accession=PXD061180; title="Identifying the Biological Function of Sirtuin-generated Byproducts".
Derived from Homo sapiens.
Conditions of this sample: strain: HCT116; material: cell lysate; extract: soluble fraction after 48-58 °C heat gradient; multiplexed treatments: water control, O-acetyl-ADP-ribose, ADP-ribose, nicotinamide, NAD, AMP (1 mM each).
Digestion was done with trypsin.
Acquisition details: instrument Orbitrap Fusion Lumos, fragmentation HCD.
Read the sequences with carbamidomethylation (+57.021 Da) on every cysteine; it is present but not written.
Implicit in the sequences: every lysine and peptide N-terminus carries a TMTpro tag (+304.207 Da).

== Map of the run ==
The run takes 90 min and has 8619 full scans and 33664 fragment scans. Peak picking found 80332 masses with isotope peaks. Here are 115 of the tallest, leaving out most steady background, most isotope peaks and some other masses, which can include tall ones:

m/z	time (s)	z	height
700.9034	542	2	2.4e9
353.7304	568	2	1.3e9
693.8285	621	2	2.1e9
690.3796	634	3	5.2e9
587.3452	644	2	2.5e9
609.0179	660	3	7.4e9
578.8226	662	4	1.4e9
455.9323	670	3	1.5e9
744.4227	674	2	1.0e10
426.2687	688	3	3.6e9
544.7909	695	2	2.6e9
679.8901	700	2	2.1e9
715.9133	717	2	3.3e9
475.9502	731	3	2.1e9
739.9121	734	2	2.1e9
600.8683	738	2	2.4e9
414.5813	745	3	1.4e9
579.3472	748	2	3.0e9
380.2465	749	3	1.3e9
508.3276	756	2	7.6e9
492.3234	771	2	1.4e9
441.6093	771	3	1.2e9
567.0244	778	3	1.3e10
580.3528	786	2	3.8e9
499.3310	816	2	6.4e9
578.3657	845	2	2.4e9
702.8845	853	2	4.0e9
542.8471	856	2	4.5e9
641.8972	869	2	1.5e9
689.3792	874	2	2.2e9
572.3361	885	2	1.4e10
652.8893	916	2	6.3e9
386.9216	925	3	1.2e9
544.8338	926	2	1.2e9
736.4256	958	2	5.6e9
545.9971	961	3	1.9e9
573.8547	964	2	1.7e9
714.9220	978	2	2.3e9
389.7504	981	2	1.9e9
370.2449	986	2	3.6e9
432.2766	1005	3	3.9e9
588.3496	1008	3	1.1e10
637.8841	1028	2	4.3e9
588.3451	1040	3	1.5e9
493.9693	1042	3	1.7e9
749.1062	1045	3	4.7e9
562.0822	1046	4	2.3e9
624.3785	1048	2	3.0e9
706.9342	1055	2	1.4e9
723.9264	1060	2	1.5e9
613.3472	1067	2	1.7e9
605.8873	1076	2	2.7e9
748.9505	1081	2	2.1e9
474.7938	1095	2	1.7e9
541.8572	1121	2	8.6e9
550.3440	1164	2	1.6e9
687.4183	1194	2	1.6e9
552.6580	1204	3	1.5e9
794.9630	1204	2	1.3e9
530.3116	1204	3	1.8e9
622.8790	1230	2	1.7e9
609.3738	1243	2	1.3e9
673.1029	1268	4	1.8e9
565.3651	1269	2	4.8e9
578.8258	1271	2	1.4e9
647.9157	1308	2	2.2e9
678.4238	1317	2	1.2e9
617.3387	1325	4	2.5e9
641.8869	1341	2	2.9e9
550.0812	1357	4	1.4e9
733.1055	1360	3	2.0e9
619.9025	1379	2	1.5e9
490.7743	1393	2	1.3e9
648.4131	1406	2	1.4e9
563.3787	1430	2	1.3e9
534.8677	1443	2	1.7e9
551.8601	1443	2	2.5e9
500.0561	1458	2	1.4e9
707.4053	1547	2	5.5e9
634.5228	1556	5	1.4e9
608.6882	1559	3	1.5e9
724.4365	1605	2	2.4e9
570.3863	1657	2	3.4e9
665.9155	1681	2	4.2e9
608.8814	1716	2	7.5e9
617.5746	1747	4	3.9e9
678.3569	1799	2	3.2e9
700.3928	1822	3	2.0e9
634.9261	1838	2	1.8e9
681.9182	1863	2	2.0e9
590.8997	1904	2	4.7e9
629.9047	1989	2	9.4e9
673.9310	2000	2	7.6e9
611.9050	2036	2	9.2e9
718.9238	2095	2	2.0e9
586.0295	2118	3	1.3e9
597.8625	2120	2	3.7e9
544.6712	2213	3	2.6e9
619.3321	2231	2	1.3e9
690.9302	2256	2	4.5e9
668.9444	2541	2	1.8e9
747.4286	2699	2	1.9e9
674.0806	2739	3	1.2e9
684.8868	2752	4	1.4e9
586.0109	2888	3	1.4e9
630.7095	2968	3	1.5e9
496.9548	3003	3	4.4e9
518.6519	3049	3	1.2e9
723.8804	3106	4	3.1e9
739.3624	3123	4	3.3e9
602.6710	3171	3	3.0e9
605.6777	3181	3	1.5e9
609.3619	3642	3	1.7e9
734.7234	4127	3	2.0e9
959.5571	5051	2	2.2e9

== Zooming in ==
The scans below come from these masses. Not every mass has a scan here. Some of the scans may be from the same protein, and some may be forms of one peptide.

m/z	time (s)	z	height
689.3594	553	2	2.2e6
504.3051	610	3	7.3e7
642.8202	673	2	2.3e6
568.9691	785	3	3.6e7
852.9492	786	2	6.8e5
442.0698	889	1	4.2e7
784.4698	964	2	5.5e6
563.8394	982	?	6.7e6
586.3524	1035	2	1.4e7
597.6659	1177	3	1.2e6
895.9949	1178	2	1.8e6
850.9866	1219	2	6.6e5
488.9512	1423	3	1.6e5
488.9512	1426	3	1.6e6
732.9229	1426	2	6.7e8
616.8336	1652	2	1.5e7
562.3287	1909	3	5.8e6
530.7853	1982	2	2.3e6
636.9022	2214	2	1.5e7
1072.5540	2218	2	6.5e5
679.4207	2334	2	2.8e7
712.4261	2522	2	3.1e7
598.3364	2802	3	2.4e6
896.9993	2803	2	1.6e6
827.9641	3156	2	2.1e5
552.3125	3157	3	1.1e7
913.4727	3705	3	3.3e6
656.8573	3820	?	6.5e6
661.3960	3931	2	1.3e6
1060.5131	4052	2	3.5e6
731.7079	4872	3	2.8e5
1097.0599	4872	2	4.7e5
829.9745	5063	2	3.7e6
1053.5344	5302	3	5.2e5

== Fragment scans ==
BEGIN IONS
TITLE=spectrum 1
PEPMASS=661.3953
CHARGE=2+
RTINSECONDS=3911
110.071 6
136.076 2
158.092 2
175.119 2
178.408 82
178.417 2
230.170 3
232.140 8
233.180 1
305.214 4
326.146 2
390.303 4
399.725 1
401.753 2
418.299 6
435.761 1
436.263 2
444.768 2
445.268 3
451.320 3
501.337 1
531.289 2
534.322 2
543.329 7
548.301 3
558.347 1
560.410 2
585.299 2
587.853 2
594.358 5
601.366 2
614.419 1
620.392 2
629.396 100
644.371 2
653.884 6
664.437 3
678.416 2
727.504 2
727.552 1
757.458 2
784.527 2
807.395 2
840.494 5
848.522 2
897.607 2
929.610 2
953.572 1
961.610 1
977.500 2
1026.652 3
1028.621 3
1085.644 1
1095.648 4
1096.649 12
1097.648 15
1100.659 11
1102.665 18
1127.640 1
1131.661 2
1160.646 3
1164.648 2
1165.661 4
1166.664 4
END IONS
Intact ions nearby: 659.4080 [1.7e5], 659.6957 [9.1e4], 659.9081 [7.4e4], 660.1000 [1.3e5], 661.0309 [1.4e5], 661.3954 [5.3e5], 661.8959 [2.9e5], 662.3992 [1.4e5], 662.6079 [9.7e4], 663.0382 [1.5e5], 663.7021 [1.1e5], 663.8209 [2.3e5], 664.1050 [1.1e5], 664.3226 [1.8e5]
Peptide: LM(ox)ILGLEGR
Assignment confidence: 0.90
From: Cullin-3 (CUL3, Q13618)
Fragment assignments: p-CH4SO++ = 629.396, y2 = 232.140, b1 = 418.299, y8-CH4SO = 840.494, a1 = 390.303, whole tag = 305.214, b7-CH4SO = 1026.652, y5 = 531.289, y1 = 175.119, b4-CH4SO = 727.504, b5 = 848.522, y7 = 757.458, b5-CH4SO = 784.527, y6 = 644.371, y1-NH3 = 158.092, b3 = 678.416, b6-CH4SO = 897.607, b2-CH4SO = 501.337, b3-CH4SO = 614.419, b6 = 961.610

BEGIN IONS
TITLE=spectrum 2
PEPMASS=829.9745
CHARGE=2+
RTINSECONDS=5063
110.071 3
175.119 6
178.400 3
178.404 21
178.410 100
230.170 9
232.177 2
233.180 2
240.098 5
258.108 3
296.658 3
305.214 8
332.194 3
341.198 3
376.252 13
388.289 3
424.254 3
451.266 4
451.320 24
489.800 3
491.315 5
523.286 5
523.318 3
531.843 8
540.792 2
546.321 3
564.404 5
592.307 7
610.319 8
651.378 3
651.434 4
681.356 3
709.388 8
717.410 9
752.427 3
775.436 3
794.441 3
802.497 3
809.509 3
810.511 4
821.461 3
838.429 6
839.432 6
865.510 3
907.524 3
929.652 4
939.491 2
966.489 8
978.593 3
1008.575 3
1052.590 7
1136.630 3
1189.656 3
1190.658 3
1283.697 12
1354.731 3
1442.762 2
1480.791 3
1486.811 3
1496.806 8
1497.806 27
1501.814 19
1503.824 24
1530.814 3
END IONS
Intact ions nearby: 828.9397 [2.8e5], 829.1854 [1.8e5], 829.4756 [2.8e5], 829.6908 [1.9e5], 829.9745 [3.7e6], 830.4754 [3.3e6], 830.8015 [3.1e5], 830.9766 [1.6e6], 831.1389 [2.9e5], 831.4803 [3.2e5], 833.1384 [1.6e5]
Peptide: AFQTILTEIYR
Assignment confidence: 0.99
From: Ras-related protein Rab-11A (RAB11A, P62491)
Fragment assignments: b1 = 376.252, y10 = 1283.697, whole tag = 305.214, y1 = 175.119, y3 = 451.266, y9 = 1136.630, b2 = 523.318, y8 = 1008.575, b5 = 865.510, y7 = 907.524, b4 = 752.427, y5 = 681.356, y6 = 794.441, p-NH3++ = 821.461, b6 = 978.593, b3 = 651.378

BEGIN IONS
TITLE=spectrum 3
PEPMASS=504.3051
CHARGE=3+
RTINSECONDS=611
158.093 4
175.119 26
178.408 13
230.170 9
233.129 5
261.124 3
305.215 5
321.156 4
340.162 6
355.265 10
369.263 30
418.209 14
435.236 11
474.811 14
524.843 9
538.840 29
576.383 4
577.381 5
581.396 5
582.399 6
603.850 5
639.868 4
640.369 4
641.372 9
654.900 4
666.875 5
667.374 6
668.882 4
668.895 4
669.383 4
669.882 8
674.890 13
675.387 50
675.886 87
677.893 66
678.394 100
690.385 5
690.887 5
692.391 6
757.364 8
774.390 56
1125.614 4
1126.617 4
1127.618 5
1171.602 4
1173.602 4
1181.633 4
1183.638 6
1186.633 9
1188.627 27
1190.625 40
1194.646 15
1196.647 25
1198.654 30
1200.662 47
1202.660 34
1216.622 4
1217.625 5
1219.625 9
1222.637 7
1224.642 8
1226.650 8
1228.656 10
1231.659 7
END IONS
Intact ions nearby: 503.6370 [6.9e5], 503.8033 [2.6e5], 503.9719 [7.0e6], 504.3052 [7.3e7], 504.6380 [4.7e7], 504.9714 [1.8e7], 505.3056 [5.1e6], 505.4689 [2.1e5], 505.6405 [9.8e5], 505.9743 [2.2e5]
Peptide: KPNQPYR
Assignment confidence: 0.95
From: Long-chain-fatty-acid--CoA ligase 5 (ACSL5, Q9ULC5)
Fragment assignments: y6 = 774.390, b1++ = 369.263, b4++ = 538.840, y1 = 175.119, y3-NH3 = 418.209, b3++ = 474.811, y3 = 435.236, y6-NH3 = 757.364, int(PNQ) = 340.162, whole tag = 305.215, y2-NH3 = 321.156, b6++ = 668.895, y1-NH3 = 158.093

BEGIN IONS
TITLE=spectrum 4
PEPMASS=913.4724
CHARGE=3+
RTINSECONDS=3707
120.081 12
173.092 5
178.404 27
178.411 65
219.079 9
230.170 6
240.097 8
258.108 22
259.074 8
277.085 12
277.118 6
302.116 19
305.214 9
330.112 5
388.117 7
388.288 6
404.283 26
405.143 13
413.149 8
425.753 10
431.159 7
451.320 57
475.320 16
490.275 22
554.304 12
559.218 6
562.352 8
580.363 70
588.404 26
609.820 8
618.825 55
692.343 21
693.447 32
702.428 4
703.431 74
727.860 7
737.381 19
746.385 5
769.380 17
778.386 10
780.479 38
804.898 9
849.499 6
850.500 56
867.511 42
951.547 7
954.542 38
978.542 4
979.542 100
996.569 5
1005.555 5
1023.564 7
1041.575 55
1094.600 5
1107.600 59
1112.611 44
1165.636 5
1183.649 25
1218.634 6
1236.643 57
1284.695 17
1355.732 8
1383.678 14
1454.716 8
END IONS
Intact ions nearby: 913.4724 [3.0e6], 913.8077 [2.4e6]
Peptide: VALDFEQEM(ox)ATAASSSSLEK
Assignment confidence: 0.99
From: Actin, cytoplasmic 2 (ACTG1, P63261) (or a close relative)
Fragment assignments: b6 = 979.542, b4 = 703.431, y2 = 580.363, b7 = 1107.600, y1 = 451.320, b8 = 1236.643, b5 = 850.500, y7 = 1041.575, y8 = 1112.611, y5 = 867.511, y4 = 780.479, y6 = 954.542, y3 = 693.447, b1 = 404.283, b3 = 588.404, y9 = 1183.649, int(EQ) = 258.108, y10 = 1284.695, b2 = 475.320, b9 = 1383.678, int(QEM(ox)) = 405.143, F immonium = 120.081, int(EM(ox)) = 277.085, int(M(ox)A) = 219.079, whole tag = 305.214, int(EM(ox)-H2O) = 259.074, b10 = 1454.716, int(EQ-H2O) = 240.097, y11 = 1355.732, y2-H2O = 562.352, a6 = 951.547, y7-H2O = 1023.564, y5-H2O = 849.499, int(FE) = 277.118, b8-H2O = 1218.634, y8-H2O = 1094.600, int(AT) = 173.092, y9-H2O = 1165.636

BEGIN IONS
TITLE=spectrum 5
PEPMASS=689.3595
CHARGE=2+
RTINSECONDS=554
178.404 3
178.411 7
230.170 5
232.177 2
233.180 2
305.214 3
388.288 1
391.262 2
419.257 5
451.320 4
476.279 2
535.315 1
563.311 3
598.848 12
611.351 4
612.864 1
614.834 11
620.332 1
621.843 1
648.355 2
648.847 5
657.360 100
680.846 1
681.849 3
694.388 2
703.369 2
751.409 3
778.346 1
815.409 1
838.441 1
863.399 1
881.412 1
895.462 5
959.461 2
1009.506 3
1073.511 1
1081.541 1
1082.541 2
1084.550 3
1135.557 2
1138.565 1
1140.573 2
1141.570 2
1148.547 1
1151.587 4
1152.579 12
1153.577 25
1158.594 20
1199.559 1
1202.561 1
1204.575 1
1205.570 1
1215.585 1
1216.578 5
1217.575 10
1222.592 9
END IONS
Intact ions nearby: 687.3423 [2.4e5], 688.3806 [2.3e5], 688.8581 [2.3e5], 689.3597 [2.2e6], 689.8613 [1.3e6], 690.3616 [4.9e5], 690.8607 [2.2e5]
Peptide: NGSGM(ox)CK
Assignment confidence: 0.85
From: Actin, cytoplasmic 2 (ACTG1, P63261) (or a close relative)
Fragment assignments: p-CH4SO++ = 657.360, b1 = 419.257, y6-CH4SO = 895.462, y2 = 611.351, y1 = 451.320, whole tag = 305.214, y4-CH4SO = 751.409, b3 = 563.311, y6 = 959.461, b2 = 476.279, b5-CH4SO = 703.369, y3-CH4SO = 694.388, a1 = 391.262, p-NH3++ = 680.846, b4 = 620.332, y5-CH4SO = 838.441, a3 = 535.315, y4 = 815.409, b6-CH4SO = 863.399

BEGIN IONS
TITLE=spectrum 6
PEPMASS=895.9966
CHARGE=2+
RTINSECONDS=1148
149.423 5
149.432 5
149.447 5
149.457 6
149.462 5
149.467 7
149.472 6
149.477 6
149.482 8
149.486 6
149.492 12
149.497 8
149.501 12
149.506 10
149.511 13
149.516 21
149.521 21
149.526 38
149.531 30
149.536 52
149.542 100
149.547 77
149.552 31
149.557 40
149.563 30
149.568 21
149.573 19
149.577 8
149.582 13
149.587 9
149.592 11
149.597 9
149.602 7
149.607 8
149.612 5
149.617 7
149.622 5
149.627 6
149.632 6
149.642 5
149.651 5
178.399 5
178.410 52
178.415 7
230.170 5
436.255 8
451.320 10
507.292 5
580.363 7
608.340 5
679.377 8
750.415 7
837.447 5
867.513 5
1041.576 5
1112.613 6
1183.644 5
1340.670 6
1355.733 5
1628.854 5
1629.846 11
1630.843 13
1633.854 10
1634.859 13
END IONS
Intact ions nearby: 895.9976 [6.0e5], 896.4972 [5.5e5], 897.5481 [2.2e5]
Relative to scan 4, this peptide measures about 947.42 Da lighter. Shared peaks include that scan's y1, y2, y5, y7, y8, y9 and y11. Shifted by that mass: scan 4's b9 to 436.255 (b1 here), b10 to 507.292 (b2 here).
Peptide: MATAASSSSLEK
Assignment confidence: 0.90
From: Actin, cytoplasmic 2 (ACTG1, P63261) (or a close relative)
Fragment assignments: y1 = 451.320, b4 = 679.377, b1 = 436.255, y2 = 580.363, b5 = 750.415, y8 = 1112.613, b11 = 1340.670, b3 = 608.340, y9 = 1183.644, b6 = 837.447, y11 = 1355.733, b2 = 507.292, y7 = 1041.576, y5 = 867.513

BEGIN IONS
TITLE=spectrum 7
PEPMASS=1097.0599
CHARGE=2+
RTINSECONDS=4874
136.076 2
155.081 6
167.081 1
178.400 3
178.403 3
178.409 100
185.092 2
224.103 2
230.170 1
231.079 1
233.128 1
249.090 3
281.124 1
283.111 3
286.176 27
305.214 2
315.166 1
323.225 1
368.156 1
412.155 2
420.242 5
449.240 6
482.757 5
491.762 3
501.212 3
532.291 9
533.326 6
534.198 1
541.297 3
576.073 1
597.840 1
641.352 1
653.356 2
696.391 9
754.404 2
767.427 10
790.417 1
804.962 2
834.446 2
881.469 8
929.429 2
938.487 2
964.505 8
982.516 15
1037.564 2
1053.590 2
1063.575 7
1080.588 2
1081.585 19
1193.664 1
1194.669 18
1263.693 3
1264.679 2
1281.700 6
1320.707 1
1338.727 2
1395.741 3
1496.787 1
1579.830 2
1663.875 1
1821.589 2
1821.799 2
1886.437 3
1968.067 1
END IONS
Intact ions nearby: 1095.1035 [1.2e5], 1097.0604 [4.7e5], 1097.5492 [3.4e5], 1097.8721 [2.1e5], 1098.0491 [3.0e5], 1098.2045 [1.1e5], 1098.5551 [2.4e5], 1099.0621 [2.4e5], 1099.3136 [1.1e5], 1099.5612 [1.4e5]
Peptide: DLYANTVLSGGTTM(ox)YPGI
Assignment confidence: 0.99
From: Actin, cytoplasmic 2 (ACTG1, P63261) (or a close relative)
Fragment assignments: y3 = 286.176, b7 = 1081.585, b8 = 1194.669, b6 = 982.516, b4 = 767.427, b3 = 696.391, b5 = 881.469, b6-H2O = 964.505, b7-H2O = 1063.575, y4 = 449.240, b9 = 1281.700, int(PG) = 155.081, b2 = 533.326, b1 = 420.242, b9-H2O = 1263.693, b11 = 1395.741, int(TM(ox)) = 249.090, a7 = 1053.590, Y immonium = 136.076, b10 = 1338.727, int(TM(ox)Y) = 412.155, whole tag = 305.214, b13-H2O = 1579.830, b9-NH3 = 1264.679, b10-H2O = 1320.707, int(NTV) = 315.166, b12 = 1496.787, int(TM(ox)-H2O) = 231.079

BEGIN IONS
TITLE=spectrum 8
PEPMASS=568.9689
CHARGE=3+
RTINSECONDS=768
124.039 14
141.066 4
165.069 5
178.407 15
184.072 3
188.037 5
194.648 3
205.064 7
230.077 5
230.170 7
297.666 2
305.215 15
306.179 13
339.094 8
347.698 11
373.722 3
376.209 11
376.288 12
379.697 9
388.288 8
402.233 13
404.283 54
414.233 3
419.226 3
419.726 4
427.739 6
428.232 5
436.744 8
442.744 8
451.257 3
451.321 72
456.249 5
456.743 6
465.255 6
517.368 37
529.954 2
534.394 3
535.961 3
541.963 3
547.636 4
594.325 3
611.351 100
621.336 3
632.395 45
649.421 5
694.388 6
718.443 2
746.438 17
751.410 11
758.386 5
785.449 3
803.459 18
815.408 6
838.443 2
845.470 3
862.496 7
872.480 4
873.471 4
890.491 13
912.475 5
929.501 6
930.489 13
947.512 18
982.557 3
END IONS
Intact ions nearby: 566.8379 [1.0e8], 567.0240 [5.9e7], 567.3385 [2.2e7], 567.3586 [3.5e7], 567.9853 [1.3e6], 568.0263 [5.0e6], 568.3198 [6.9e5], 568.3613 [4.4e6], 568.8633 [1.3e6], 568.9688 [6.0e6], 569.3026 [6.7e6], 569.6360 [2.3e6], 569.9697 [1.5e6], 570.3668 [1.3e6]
Relative to scan 5, the neutral mass is about 327.18 Da heavier. Recurring here: scan 5's y1, y2 and y4. Shifted by that mass: that scan's b1 to 746.438 (b4 here), b2 to 803.459 (b5 here), b3 to 890.491 (b6 here), b4 to 947.512 (b7 here).
Peptide: VIDNGSGM(ox)CK
Assignment confidence: 0.99
From: Actin, cytoplasmic 2 (ACTG1, P63261) (or a close relative)
Fragment assignments: y2 = 611.351, y1 = 451.321, b1 = 404.283, b3 = 632.395, b2 = 517.368, b5 = 803.459, b7 = 947.512, b4 = 746.438, whole tag = 305.215, y2++ = 306.179, b6 = 890.491, b7-NH3 = 930.489, a1 = 376.288, y3-CH4SO++ = 347.698, y4-CH4SO = 751.410, y3++ = 379.697, a6 = 862.496, int(GM(ox)) = 205.064, y3-CH4SO = 694.388, y4 = 815.408, b7-H2O = 929.501, int(DN) = 230.077, y3 = 758.386, p-CH4SO+++ = 547.636, b6-NH3 = 873.471, b6-H2O = 872.480, y2-NH3 = 594.325, b5-H2O = 785.449, a4 = 718.443, y2-NH3++ = 297.666, y5-CH4SO = 838.443

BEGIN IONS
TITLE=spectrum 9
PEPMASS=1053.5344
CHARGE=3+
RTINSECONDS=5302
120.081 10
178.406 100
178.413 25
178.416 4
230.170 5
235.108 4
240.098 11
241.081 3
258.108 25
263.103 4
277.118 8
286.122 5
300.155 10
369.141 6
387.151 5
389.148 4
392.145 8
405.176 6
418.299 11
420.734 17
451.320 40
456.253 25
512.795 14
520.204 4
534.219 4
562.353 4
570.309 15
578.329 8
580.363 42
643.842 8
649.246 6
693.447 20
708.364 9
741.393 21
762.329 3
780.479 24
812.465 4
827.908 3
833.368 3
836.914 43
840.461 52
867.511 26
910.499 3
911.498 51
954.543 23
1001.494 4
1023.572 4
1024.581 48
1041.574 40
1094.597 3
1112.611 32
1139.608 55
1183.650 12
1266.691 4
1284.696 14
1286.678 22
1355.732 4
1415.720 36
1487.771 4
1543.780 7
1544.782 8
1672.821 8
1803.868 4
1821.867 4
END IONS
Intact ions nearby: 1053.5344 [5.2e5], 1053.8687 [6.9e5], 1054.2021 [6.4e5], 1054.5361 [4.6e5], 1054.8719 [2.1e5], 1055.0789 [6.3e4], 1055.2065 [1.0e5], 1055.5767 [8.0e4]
Against scan 6, the neutral mass is about 1367.60 Da heavier. Shared peaks include scan 6's y1, y2, y5, y7, y8, y9 and y11. Shifted by that mass: scan 6's b1 to 1803.868 (b12 here).
Peptide: LCYVALDFEQEMATAASSSSLEK
Assignment confidence: 0.99
From: Actin, cytoplasmic 2 (ACTG1, P63261) (or a close relative)
Fragment assignments: b7 = 1139.608, b4 = 840.461, b5 = 911.498, b6 = 1024.581, y2 = 580.363, y7 = 1041.574, y1 = 451.320, b9 = 1415.720, y8 = 1112.611, y5 = 867.511, int(EQ) = 258.108, y4 = 780.479, y6 = 954.543, b8 = 1286.678, b3 = 741.393, y3 = 693.447, y10 = 1284.696, y9 = 1183.650, b1 = 418.299, int(EQ-H2O) = 240.098, F immonium = 120.081, int(ALD) = 300.155, b10 iso1 = 1544.782, int(DFE) = 392.145, int(FE) = 277.118, b2 = 578.329, b11 = 1672.821, b10 = 1543.780, int(EQE-H2O) = 369.141, int(FEQ) = 405.176, int(EQE) = 387.151, b12 = 1803.868, y11 = 1355.732, int(DFEQ) = 520.204, y7-H2O = 1023.572, int(FEQE) = 534.219, int(QEM) = 389.148, y2-H2O = 562.353, int(DF) = 263.103, y16-H2O++ = 1001.494, a4 = 812.465, int(DF-CO) = 235.108, y10-H2O = 1266.691, y8-H2O = 1094.597

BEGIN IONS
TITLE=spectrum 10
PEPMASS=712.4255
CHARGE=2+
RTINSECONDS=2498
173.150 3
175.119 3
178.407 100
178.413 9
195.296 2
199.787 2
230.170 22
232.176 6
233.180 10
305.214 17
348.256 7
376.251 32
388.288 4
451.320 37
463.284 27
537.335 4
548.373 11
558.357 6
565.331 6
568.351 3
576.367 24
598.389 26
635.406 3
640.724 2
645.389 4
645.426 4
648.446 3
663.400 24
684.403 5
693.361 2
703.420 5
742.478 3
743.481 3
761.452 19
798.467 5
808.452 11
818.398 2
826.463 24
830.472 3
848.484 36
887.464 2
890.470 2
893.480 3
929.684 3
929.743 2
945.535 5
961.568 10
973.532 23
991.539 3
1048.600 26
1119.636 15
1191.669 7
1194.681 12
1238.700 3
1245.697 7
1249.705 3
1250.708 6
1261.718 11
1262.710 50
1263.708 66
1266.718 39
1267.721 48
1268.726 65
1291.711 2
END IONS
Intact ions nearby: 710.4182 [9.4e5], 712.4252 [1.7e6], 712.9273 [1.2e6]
Peptide: ASISYFK
Assignment confidence: 0.99
From: SWI/SNF-related matrix-associated actin-dependent regulator of chromatin subfamily A containing DEAD/H box 1 (SMARCAD1, Q9H4L7)
Fragment assignments: y1 = 451.320, y4 = 848.484, b1 = 376.251, b2 = 463.284, y2 = 598.389, y6 = 1048.600, b3 = 576.367, b5 = 826.463, b4 = 663.400, b6 = 973.532, y3 = 761.452, whole tag = 305.214, a3 = 548.373, b5-H2O = 808.452, y5 = 961.568, a1 = 348.256, b3-H2O = 558.357, a5 = 798.467, p-H2O++ = 703.420, a6 = 945.535, b4-H2O = 645.389, a4 = 635.406, y4-H2O = 830.472

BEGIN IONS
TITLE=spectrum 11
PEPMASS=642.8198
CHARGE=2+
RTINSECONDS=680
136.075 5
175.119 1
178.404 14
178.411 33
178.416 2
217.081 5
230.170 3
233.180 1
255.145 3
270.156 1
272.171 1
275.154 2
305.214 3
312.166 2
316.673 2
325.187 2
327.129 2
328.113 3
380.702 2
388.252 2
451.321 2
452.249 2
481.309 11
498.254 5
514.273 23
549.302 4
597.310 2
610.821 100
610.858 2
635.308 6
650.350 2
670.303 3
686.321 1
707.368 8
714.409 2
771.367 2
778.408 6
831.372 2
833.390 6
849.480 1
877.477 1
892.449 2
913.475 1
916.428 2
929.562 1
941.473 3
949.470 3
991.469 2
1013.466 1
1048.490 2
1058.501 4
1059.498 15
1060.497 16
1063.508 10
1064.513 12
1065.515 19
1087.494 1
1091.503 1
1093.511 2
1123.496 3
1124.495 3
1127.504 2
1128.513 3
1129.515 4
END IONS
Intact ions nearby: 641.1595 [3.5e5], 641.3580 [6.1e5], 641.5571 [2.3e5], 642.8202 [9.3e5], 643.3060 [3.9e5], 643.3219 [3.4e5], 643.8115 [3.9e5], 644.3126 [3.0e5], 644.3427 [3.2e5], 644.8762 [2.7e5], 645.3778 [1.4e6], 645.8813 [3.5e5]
Peptide: M(ox)FGDAGGGPR
Assignment confidence: 0.70
From: SWI/SNF-related matrix-associated actin-dependent regulator of chromatin subfamily A containing DEAD/H box 1 (SMARCAD1, Q9H4L7), if the peptide is right
Fragment assignments: p-CH4SO++ = 610.821, y6 = 514.273, b4-CH4SO = 707.368, b5-CH4SO = 778.408, y9 = 833.390, y2-NH3 = 255.145, whole tag = 305.214, b8-CH4SO = 949.470, y3-NH3 = 312.166, b4 = 771.367, b1 = 452.249, b7-CH4SO = 892.449, y8 = 686.321, y2 = 272.171, b8 = 1013.466, y1 = 175.119

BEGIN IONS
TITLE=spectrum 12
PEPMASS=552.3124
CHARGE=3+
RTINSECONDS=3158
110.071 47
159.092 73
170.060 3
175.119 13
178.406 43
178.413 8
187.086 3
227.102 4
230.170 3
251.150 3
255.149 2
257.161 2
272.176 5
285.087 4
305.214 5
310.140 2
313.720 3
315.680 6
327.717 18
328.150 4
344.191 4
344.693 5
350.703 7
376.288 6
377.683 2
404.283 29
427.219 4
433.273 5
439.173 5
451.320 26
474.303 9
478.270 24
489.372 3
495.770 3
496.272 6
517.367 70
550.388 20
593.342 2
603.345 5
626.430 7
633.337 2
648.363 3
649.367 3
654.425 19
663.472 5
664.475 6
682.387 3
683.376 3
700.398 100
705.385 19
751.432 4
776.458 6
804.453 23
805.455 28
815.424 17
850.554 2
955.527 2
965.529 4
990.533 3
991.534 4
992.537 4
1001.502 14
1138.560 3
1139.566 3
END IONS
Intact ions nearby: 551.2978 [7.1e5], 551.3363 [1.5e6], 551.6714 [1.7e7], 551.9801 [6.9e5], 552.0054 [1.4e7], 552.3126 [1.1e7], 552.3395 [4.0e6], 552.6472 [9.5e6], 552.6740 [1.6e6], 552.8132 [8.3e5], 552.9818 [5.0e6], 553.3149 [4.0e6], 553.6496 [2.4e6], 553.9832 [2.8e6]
Peptide: VLHWDPETVVR
Assignment confidence: 0.99
From: Ras-related protein Rab-38 (RAB38, P57729)
Fragment assignments: y6 = 700.398, W immonium = 159.092, b2 = 517.367, H immonium = 110.071, b1 = 404.283, b5++ = 478.270, b3 = 654.425, b3++ = 327.717, y7 = 815.424, y8 = 1001.502, y1 = 175.119, y4 = 474.303, y6++ = 350.703, a3 = 626.430, a1 = 376.288, int(HWD) = 439.173, y5 = 603.345, whole tag = 305.214, int(PETV) = 427.219, int(PET) = 328.150, int(PE) = 227.102, y9 iso1 = 1139.566, int(LH) = 251.150, y6-NH3 = 683.376, y9 = 1138.560, y6-H2O = 682.387, a2 = 489.372, y2-NH3 = 257.161, b5 = 955.527, int(PET-H2O) = 310.140

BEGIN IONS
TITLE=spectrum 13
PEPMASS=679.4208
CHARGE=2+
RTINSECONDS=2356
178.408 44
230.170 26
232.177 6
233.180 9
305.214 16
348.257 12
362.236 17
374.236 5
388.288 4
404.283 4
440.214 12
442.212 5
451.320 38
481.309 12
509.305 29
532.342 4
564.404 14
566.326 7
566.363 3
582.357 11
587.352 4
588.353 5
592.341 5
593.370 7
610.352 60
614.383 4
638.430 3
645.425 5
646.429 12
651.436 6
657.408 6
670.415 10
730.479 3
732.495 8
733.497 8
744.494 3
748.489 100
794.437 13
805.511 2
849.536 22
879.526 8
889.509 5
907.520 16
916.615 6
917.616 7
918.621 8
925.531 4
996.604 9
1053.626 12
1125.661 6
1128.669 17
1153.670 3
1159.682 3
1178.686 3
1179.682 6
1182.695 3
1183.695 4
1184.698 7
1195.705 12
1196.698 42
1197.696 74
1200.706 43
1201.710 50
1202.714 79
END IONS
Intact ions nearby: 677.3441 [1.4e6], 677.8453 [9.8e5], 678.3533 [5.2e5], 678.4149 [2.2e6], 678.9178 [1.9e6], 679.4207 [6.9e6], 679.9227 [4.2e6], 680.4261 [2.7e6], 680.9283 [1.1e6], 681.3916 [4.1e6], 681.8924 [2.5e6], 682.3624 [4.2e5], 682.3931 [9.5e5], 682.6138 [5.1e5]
Peptide: GFTPSLK
Assignment confidence: 0.99
From: Long-chain-fatty-acid--CoA ligase 5 (ACSL5, Q9ULC5)
Fragment assignments: y4 = 748.489, b3 = 610.352, y1 = 451.320, b2 = 509.305, y5 = 849.536, b1 = 362.236, b6 = 907.520, whole tag = 305.214, y2 = 564.404, b5 = 794.437, a2 = 481.309, a3 = 582.357, p-H2O++ = 670.415, y6 = 996.604, a6 = 879.526, y3 = 651.436, b6-H2O = 889.509, b3-H2O = 592.341, y4-H2O = 730.479

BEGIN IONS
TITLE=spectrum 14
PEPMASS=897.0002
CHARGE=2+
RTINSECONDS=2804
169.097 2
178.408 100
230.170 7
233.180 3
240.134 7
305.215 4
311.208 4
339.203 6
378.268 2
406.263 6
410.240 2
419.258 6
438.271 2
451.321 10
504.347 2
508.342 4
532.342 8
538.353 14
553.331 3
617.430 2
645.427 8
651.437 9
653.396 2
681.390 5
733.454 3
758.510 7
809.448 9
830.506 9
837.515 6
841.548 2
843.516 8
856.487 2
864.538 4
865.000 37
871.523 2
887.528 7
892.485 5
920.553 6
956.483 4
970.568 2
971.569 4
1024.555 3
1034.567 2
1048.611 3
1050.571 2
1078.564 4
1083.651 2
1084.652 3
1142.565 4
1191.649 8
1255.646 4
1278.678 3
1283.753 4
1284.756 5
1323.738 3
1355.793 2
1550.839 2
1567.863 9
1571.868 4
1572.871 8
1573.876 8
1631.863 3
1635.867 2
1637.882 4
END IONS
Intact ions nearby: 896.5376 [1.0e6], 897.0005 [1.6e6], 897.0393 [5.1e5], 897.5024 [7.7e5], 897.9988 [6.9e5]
Peptide: TFQQM(ox)WISK
Assignment confidence: 0.99
From: Actin, cytoplasmic 2 (ACTG1, P63261) (or a close relative)
Fragment assignments: p-CH4SO++ = 865.000, y2 = 538.353, y1 = 451.321, y3 = 651.437, b4 = 809.448, b7-CH4SO = 1191.649, y4 = 837.515, b1 = 406.263, y5-CH4SO = 920.553, y4++ = 419.258, b3 = 681.390, b5-CH4SO = 892.485, b6-CH4SO = 1078.564, b6 = 1142.565, b7 = 1255.646, whole tag = 305.215, b5 = 956.483, y6-CH4SO = 1048.611, b8-CH4SO = 1278.678, y8-CH4SO = 1323.738, b2 = 553.331, a1 = 378.268, a3 = 653.396

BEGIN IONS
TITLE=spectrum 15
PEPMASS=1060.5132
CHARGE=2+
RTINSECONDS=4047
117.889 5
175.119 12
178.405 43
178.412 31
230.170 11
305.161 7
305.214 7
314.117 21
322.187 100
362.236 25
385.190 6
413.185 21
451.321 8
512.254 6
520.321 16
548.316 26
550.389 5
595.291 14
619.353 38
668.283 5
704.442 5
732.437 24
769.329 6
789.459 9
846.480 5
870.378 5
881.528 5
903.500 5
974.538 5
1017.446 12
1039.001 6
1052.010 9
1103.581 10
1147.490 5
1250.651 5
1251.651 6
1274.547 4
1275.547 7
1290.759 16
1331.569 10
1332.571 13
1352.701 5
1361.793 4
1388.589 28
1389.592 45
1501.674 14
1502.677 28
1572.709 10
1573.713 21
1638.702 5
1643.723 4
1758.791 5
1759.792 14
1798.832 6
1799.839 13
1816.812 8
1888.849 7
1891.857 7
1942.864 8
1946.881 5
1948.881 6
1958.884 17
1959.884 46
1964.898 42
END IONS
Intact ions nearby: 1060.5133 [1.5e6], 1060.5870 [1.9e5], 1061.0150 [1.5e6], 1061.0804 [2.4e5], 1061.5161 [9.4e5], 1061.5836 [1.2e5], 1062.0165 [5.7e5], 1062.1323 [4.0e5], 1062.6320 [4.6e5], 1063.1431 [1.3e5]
Peptide: none found

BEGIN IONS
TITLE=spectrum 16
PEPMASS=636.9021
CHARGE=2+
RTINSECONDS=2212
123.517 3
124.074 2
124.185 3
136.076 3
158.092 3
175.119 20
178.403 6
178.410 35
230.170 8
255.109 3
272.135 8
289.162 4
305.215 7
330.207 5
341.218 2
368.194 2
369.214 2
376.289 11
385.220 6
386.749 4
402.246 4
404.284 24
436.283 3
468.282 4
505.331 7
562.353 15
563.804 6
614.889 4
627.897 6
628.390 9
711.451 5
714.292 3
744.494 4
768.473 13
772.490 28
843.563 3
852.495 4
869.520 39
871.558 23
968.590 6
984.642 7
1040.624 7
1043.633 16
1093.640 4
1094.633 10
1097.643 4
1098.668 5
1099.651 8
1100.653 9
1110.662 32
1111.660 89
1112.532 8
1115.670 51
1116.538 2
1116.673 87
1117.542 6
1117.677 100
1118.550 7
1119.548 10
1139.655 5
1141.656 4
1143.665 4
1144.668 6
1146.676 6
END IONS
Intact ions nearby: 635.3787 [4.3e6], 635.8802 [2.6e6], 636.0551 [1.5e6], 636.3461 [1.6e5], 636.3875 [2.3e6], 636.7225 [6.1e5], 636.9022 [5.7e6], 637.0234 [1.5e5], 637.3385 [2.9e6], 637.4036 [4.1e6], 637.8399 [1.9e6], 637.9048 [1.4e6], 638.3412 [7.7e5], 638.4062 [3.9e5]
Peptide: VTGPLVLNR
Assignment confidence: 0.99
From: Large ribosomal subunit protein eL6 (RPL6, Q02878)
Fragment assignments: y8 = 869.520, b5 = 772.490, b1 = 404.284, b6 = 871.558, y1 = 175.119, b3 = 562.353, y7 = 768.473, a1 = 376.289, p-NH3++ = 628.390, y2-NH3 = 272.135, b7 = 984.642, b2 = 505.331, whole tag = 305.215, p-H2O++ = 627.897, y3-NH3 = 385.220, y6 = 711.451, a5 = 744.494, y3 = 402.246, y2 = 289.162, y8-NH3 = 852.495, a6 = 843.563, y1-NH3 = 158.092, int(TGPL) = 369.214

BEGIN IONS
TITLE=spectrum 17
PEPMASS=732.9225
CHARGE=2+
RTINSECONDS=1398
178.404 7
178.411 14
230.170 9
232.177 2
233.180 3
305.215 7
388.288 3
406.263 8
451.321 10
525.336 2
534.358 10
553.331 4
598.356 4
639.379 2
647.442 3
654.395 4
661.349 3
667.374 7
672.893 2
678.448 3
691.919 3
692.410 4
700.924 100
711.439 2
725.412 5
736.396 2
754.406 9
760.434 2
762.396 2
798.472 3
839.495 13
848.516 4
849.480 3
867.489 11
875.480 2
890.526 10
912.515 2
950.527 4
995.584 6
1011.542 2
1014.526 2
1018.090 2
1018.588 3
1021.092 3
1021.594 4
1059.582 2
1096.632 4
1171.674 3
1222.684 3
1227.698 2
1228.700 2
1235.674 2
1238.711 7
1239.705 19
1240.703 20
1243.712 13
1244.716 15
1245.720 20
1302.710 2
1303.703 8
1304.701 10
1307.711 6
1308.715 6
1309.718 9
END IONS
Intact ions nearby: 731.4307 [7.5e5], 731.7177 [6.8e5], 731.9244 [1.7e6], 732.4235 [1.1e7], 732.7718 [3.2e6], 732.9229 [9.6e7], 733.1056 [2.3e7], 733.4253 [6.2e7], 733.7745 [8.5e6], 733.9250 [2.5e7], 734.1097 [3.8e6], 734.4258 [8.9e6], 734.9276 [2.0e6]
Peptide: TFNSIM(ox)K
Assignment confidence: 0.99
From: Actin, cytoplasmic 2 (ACTG1, P63261) (or a close relative)
Fragment assignments: p-CH4SO++ = 700.924, a5 = 839.495, b5 = 867.489, y2-CH4SO = 534.358, y1 = 451.321, b4 = 754.406, b1 = 406.263, whole tag = 305.215, b3 = 667.374, y6-CH4SO = 995.584, y5-CH4SO = 848.516, y2 = 598.356, b2 = 553.331, b6-CH4SO = 950.527, y3-CH4SO = 647.442, y4 = 798.472, b5-H2O = 849.480, y5 = 912.515, y6 = 1059.582, a2 = 525.336, b6 = 1014.526, b4-H2O = 736.396, a3 = 639.379, y3 = 711.439

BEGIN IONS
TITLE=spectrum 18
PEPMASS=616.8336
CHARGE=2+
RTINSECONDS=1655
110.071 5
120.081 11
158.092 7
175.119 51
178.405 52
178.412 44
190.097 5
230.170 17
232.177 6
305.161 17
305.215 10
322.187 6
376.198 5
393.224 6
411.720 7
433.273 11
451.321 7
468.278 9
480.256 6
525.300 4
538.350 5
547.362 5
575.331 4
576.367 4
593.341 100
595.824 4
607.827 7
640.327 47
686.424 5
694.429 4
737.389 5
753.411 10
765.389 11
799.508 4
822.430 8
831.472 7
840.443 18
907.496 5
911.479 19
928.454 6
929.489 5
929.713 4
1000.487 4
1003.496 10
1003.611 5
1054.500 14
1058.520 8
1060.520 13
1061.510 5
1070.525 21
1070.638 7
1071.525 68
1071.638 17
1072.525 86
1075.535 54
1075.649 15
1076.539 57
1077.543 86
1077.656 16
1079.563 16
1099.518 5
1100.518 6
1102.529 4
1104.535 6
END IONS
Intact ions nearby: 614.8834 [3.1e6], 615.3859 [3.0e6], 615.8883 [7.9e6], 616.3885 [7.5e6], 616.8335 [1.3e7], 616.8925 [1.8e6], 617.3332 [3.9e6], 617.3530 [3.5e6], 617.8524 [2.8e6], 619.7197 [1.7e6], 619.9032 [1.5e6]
Peptide: YGDISAFR
Assignment confidence: 0.99
From: Peptidyl-glycine alpha-amidating monooxygenase (PAM, P19021)
Fragment assignments: y5 = 593.341, y1 = 175.119, b3 = 640.327, b6 = 911.479, b5 = 840.443, y2-NH3 = 305.161, F immonium = 120.081, y7 = 765.389, b4 = 753.411, whole tag = 305.215, b1 = 468.278, b5-H2O = 822.430, p-H2O++ = 607.827, y1-NH3 = 158.092, y2 = 322.187, y4 = 480.256, y3 = 393.224, y3-NH3 = 376.198, y5-H2O = 575.331, b2 = 525.300

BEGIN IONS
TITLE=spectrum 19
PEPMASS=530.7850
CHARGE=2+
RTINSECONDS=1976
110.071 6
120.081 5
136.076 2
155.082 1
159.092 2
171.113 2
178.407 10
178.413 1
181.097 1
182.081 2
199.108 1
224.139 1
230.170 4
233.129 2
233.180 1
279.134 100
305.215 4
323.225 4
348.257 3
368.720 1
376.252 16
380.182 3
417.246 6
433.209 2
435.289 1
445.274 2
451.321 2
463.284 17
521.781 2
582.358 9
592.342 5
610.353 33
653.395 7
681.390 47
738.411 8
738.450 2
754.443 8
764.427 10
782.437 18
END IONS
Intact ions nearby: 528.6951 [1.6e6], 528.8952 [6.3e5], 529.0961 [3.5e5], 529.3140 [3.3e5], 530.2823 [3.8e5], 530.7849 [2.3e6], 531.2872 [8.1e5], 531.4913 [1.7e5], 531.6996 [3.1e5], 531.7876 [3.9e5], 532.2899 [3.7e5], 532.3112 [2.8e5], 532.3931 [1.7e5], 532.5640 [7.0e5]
Peptide: ASFATPY
Assignment confidence: 0.99
From: Probable bifunctional dTTP/UTP pyrophosphatase/methyltransferase protein (ASMTL, O95671)
Fragment assignments: y2 = 279.134, b4 = 681.390, b3 = 610.353, b5 = 782.437, b2 = 463.284, b1 = 376.252, b5-H2O = 764.427, a3 = 582.358, a5 = 754.443, a4 = 653.395, b3-H2O = 592.342, F immonium = 120.081, whole tag = 305.215, a1 = 348.257, y3 = 380.182, b2-H2O = 445.274, y1 = 182.081, p-H2O++ = 521.781, int(TP-CO) = 171.113, Y immonium = 136.076, y4-H2O = 433.209, int(TP) = 199.108, int(TP-H2O) = 181.097, a2 = 435.289

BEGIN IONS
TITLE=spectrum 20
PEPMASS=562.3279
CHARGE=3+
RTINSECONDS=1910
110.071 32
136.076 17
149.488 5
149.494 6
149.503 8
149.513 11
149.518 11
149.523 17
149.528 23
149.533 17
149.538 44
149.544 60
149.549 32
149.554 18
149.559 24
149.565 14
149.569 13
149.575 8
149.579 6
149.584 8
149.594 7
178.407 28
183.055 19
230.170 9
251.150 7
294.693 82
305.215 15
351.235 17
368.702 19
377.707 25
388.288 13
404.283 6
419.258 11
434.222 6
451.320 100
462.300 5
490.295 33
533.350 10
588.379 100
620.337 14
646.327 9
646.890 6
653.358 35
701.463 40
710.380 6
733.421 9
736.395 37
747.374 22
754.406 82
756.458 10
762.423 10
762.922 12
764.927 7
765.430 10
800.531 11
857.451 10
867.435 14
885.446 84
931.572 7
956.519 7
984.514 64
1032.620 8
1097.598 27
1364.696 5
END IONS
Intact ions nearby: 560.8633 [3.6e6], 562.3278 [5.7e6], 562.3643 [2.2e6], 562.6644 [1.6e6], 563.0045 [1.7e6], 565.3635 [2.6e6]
Peptide: NAYTMVLHK
Assignment confidence: 0.99
From: Cullin-3 (CUL3, Q13618)
Fragment assignments: y1 = 451.320, y2 = 588.379, b5 = 885.446, b4 = 754.406, y2++ = 294.693, b6 = 984.514, y3 = 701.463, b4-H2O = 736.395, b3 = 653.358, b2 = 490.295, H immonium = 110.071, b7 = 1097.598, Y immonium = 136.076, y3++ = 351.235, whole tag = 305.215, b5-H2O = 867.435, b1 = 419.258, y4 = 800.531, a5 = 857.451, y6 = 1032.620, int(LH) = 251.150, a6 = 956.519, y5 = 931.572, a2 = 462.300

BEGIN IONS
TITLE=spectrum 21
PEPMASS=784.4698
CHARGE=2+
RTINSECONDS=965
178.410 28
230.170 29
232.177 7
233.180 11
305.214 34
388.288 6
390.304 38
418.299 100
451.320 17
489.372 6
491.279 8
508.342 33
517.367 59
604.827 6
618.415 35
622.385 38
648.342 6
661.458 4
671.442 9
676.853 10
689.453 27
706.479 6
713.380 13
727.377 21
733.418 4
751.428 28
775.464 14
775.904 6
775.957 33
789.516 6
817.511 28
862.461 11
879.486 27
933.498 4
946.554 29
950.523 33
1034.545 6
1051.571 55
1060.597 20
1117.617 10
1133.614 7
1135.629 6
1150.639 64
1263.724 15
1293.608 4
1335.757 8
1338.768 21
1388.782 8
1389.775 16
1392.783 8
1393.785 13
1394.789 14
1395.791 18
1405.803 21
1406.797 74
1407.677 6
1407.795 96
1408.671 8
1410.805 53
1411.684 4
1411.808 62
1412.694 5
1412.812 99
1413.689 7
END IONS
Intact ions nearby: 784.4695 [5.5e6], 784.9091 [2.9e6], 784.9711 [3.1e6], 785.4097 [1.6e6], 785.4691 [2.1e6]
Peptide: IVTAQENGK
Assignment confidence: 0.99
From: WD repeat-containing protein 44 (WDR44, Q5JSH3)
Fragment assignments: b1 = 418.299, y8 = 1150.639, b2 = 517.367, y7 = 1051.571, y3 = 622.385, a1 = 390.304, b3 = 618.415, whole tag = 305.214, y6 = 950.523, y2 = 508.342, p-NH3++ = 775.957, b6 = 946.554, y4 = 751.428, b5 = 817.511, b4 = 689.453, y5 = 879.486, b7 = 1060.597, y1 = 451.320, p-H2O++ = 775.464, y5-NH3 = 862.461, b8 = 1117.617, b4-H2O = 671.442, y8-NH3 = 1133.614, y7-NH3 = 1034.545, a2 = 489.372, a5 = 789.516, y4-H2O = 733.418, a4 = 661.458, y6-NH3 = 933.498

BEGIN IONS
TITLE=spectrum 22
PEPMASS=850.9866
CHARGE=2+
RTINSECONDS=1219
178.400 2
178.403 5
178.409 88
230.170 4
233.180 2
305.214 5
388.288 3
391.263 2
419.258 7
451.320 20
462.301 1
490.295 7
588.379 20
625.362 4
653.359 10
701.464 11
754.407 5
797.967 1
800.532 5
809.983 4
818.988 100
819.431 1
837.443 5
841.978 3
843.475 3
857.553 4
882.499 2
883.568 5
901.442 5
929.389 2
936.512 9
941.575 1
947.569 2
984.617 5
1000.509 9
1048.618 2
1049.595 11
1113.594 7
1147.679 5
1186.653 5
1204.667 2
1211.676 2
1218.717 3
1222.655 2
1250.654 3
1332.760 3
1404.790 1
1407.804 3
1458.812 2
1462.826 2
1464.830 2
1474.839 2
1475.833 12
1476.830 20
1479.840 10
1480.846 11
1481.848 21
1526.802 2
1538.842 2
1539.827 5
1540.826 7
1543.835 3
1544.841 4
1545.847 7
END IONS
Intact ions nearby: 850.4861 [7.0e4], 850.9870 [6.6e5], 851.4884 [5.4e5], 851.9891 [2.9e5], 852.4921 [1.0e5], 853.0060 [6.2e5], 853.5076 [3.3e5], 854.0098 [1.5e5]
Against scan 20, this peptide measures about 16.00 Da heavier. The peaks in common include scan 20's b1, b2, b3, b4, y1, y2, y3 and y4. Moved by the same mass: scan 20's b5 to 901.442, b6 to 1000.509, b7 to 1113.594, y5 to 947.569, y6 to 1048.618.
Peptide: NAYTM(ox)VLHK
Assignment confidence: 0.99
From: Cullin-3 (CUL3, Q13618)
Fragment assignments: p-CH4SO++ = 818.988, y2 = 588.379, y1 = 451.320, b7-CH4SO = 1049.595, y3 = 701.464, b3 = 653.359, b6-CH4SO = 936.512, b6 = 1000.509, b7 = 1113.594, b1 = 419.258, b2 = 490.295, b5-CH4SO = 837.443, y5-CH4SO = 883.568, y4 = 800.532, b4 = 754.407, b8-CH4SO = 1186.653, y6-CH4SO = 984.617, y7-CH4SO = 1147.679, b5 = 901.442, whole tag = 305.214, a3 = 625.362, y8-CH4SO = 1218.717, b8 = 1250.654, p-H2O++ = 841.978, y6 = 1048.618, y7 = 1211.676, y5 = 947.569, a8 = 1222.655, a1 = 391.263, a2 = 462.301

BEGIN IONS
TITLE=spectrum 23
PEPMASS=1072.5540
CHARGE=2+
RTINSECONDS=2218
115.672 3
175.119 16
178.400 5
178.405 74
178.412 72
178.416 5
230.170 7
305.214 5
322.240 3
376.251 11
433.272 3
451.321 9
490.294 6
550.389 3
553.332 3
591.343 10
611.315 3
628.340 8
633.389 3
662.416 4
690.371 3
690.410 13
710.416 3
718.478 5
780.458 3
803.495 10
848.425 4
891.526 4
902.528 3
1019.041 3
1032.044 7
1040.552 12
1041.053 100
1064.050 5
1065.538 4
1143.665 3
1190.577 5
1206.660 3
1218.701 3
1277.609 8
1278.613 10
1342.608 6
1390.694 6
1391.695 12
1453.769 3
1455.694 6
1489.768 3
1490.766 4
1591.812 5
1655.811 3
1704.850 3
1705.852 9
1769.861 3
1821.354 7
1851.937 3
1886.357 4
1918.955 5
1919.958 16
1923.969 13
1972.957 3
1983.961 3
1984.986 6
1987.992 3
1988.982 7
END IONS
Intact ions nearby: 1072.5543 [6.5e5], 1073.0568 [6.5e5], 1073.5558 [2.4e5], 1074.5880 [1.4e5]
Peptide: ANTVLSGGTTM(ox)YPGIADR
Assignment confidence: 0.90
From: Actin, cytoplasmic 2 (ACTG1, P63261) (or a close relative)
Fragment assignments: y1 = 175.119, b4 = 690.410, p-CH4SO++ = 1040.552, b1 = 376.251, b3 = 591.343, b5 = 803.495, y13-CH4SO iso1 = 1278.613, y6 = 628.340, y13-CH4SO = 1277.609, b2 = 490.294, y14-CH4SO = 1390.694, y12-CH4SO = 1190.577, whole tag = 305.214, a4 = 662.416, y15-CH4SO iso1 = 1490.766, y17-CH4SO = 1704.850, b10 = 1206.660, y6-NH3 = 611.315, y15-CH4SO = 1489.768

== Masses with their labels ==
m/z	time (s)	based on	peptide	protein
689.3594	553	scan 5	NGSGM(ox)CK	ACTG1 (or a close relative)
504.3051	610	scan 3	KPNQPYR	ACSL5
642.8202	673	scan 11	M(ox)FGDAGGGPR (uncertain)	SMARCAD1, if the peptide is right
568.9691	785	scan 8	VIDNGSGM(ox)CK	ACTG1 (or a close relative)
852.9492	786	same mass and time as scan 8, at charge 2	VIDNGSGM(ox)CK	ACTG1 (or a close relative)
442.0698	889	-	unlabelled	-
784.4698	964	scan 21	IVTAQENGK	WDR44
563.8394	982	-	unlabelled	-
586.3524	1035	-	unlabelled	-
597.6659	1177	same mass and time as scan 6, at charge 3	MATAASSSSLEK	ACTG1 (or a close relative)
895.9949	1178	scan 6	MATAASSSSLEK	ACTG1 (or a close relative)
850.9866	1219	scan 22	NAYTM(ox)VLHK	CUL3
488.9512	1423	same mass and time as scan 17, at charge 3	TFNSIM(ox)K	ACTG1 (or a close relative)
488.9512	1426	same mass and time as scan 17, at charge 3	TFNSIM(ox)K	ACTG1 (or a close relative)
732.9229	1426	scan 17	TFNSIM(ox)K	ACTG1 (or a close relative)
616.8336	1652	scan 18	YGDISAFR	PAM
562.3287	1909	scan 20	NAYTMVLHK	CUL3
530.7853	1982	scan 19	ASFATPY	ASMTL
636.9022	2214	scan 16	VTGPLVLNR	RPL6
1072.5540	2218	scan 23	ANTVLSGGTTM(ox)YPGIADR	ACTG1 (or a close relative)
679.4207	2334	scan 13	GFTPSLK	ACSL5
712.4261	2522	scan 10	ASISYFK	SMARCAD1
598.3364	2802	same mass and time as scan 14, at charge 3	TFQQM(ox)WISK	ACTG1 (or a close relative)
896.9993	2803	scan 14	TFQQM(ox)WISK	ACTG1 (or a close relative)
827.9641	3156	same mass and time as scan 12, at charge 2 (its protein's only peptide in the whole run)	VLHWDPETVVR	RAB38 (rests on one peptide)
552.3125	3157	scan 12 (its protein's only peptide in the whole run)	VLHWDPETVVR	RAB38 (rests on one peptide)
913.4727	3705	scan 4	VALDFEQEM(ox)ATAASSSSLEK	ACTG1 (or a close relative)
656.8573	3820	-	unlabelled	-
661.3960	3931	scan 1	LM(ox)ILGLEGR	CUL3
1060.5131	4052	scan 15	unlabelled	-
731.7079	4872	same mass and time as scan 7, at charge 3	DLYANTVLSGGTTM(ox)YPGI	ACTG1 (or a close relative)
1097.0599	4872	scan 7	DLYANTVLSGGTTM(ox)YPGI	ACTG1 (or a close relative)
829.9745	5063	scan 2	AFQTILTEIYR	RAB11A
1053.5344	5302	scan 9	LCYVALDFEQEMATAASSSSLEK	ACTG1 (or a close relative)

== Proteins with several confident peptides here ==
- Scans 1, 20 and 22: 2 peptides of Cullin-3 (CUL3, Q13618). These scans cover residues 60-68 and 190-198 of its 768 residues.
- Scans 3 and 13: 2 peptides of Long-chain-fatty-acid--CoA ligase 5 (ACSL5, Q9ULC5). These scans cover residues 98-104 and 201-207 of its 683 residues.
- Scans 4, 5, 6, 7, 8, 9, 14, 17 and 23: 9 peptides of Actin, cytoplasmic 2 (ACTG1, P63261). These scans cover residues 9-18, 216-238, 278-284, 292-312 and 351-359 of its 375 residues. Each could also come from a close relative.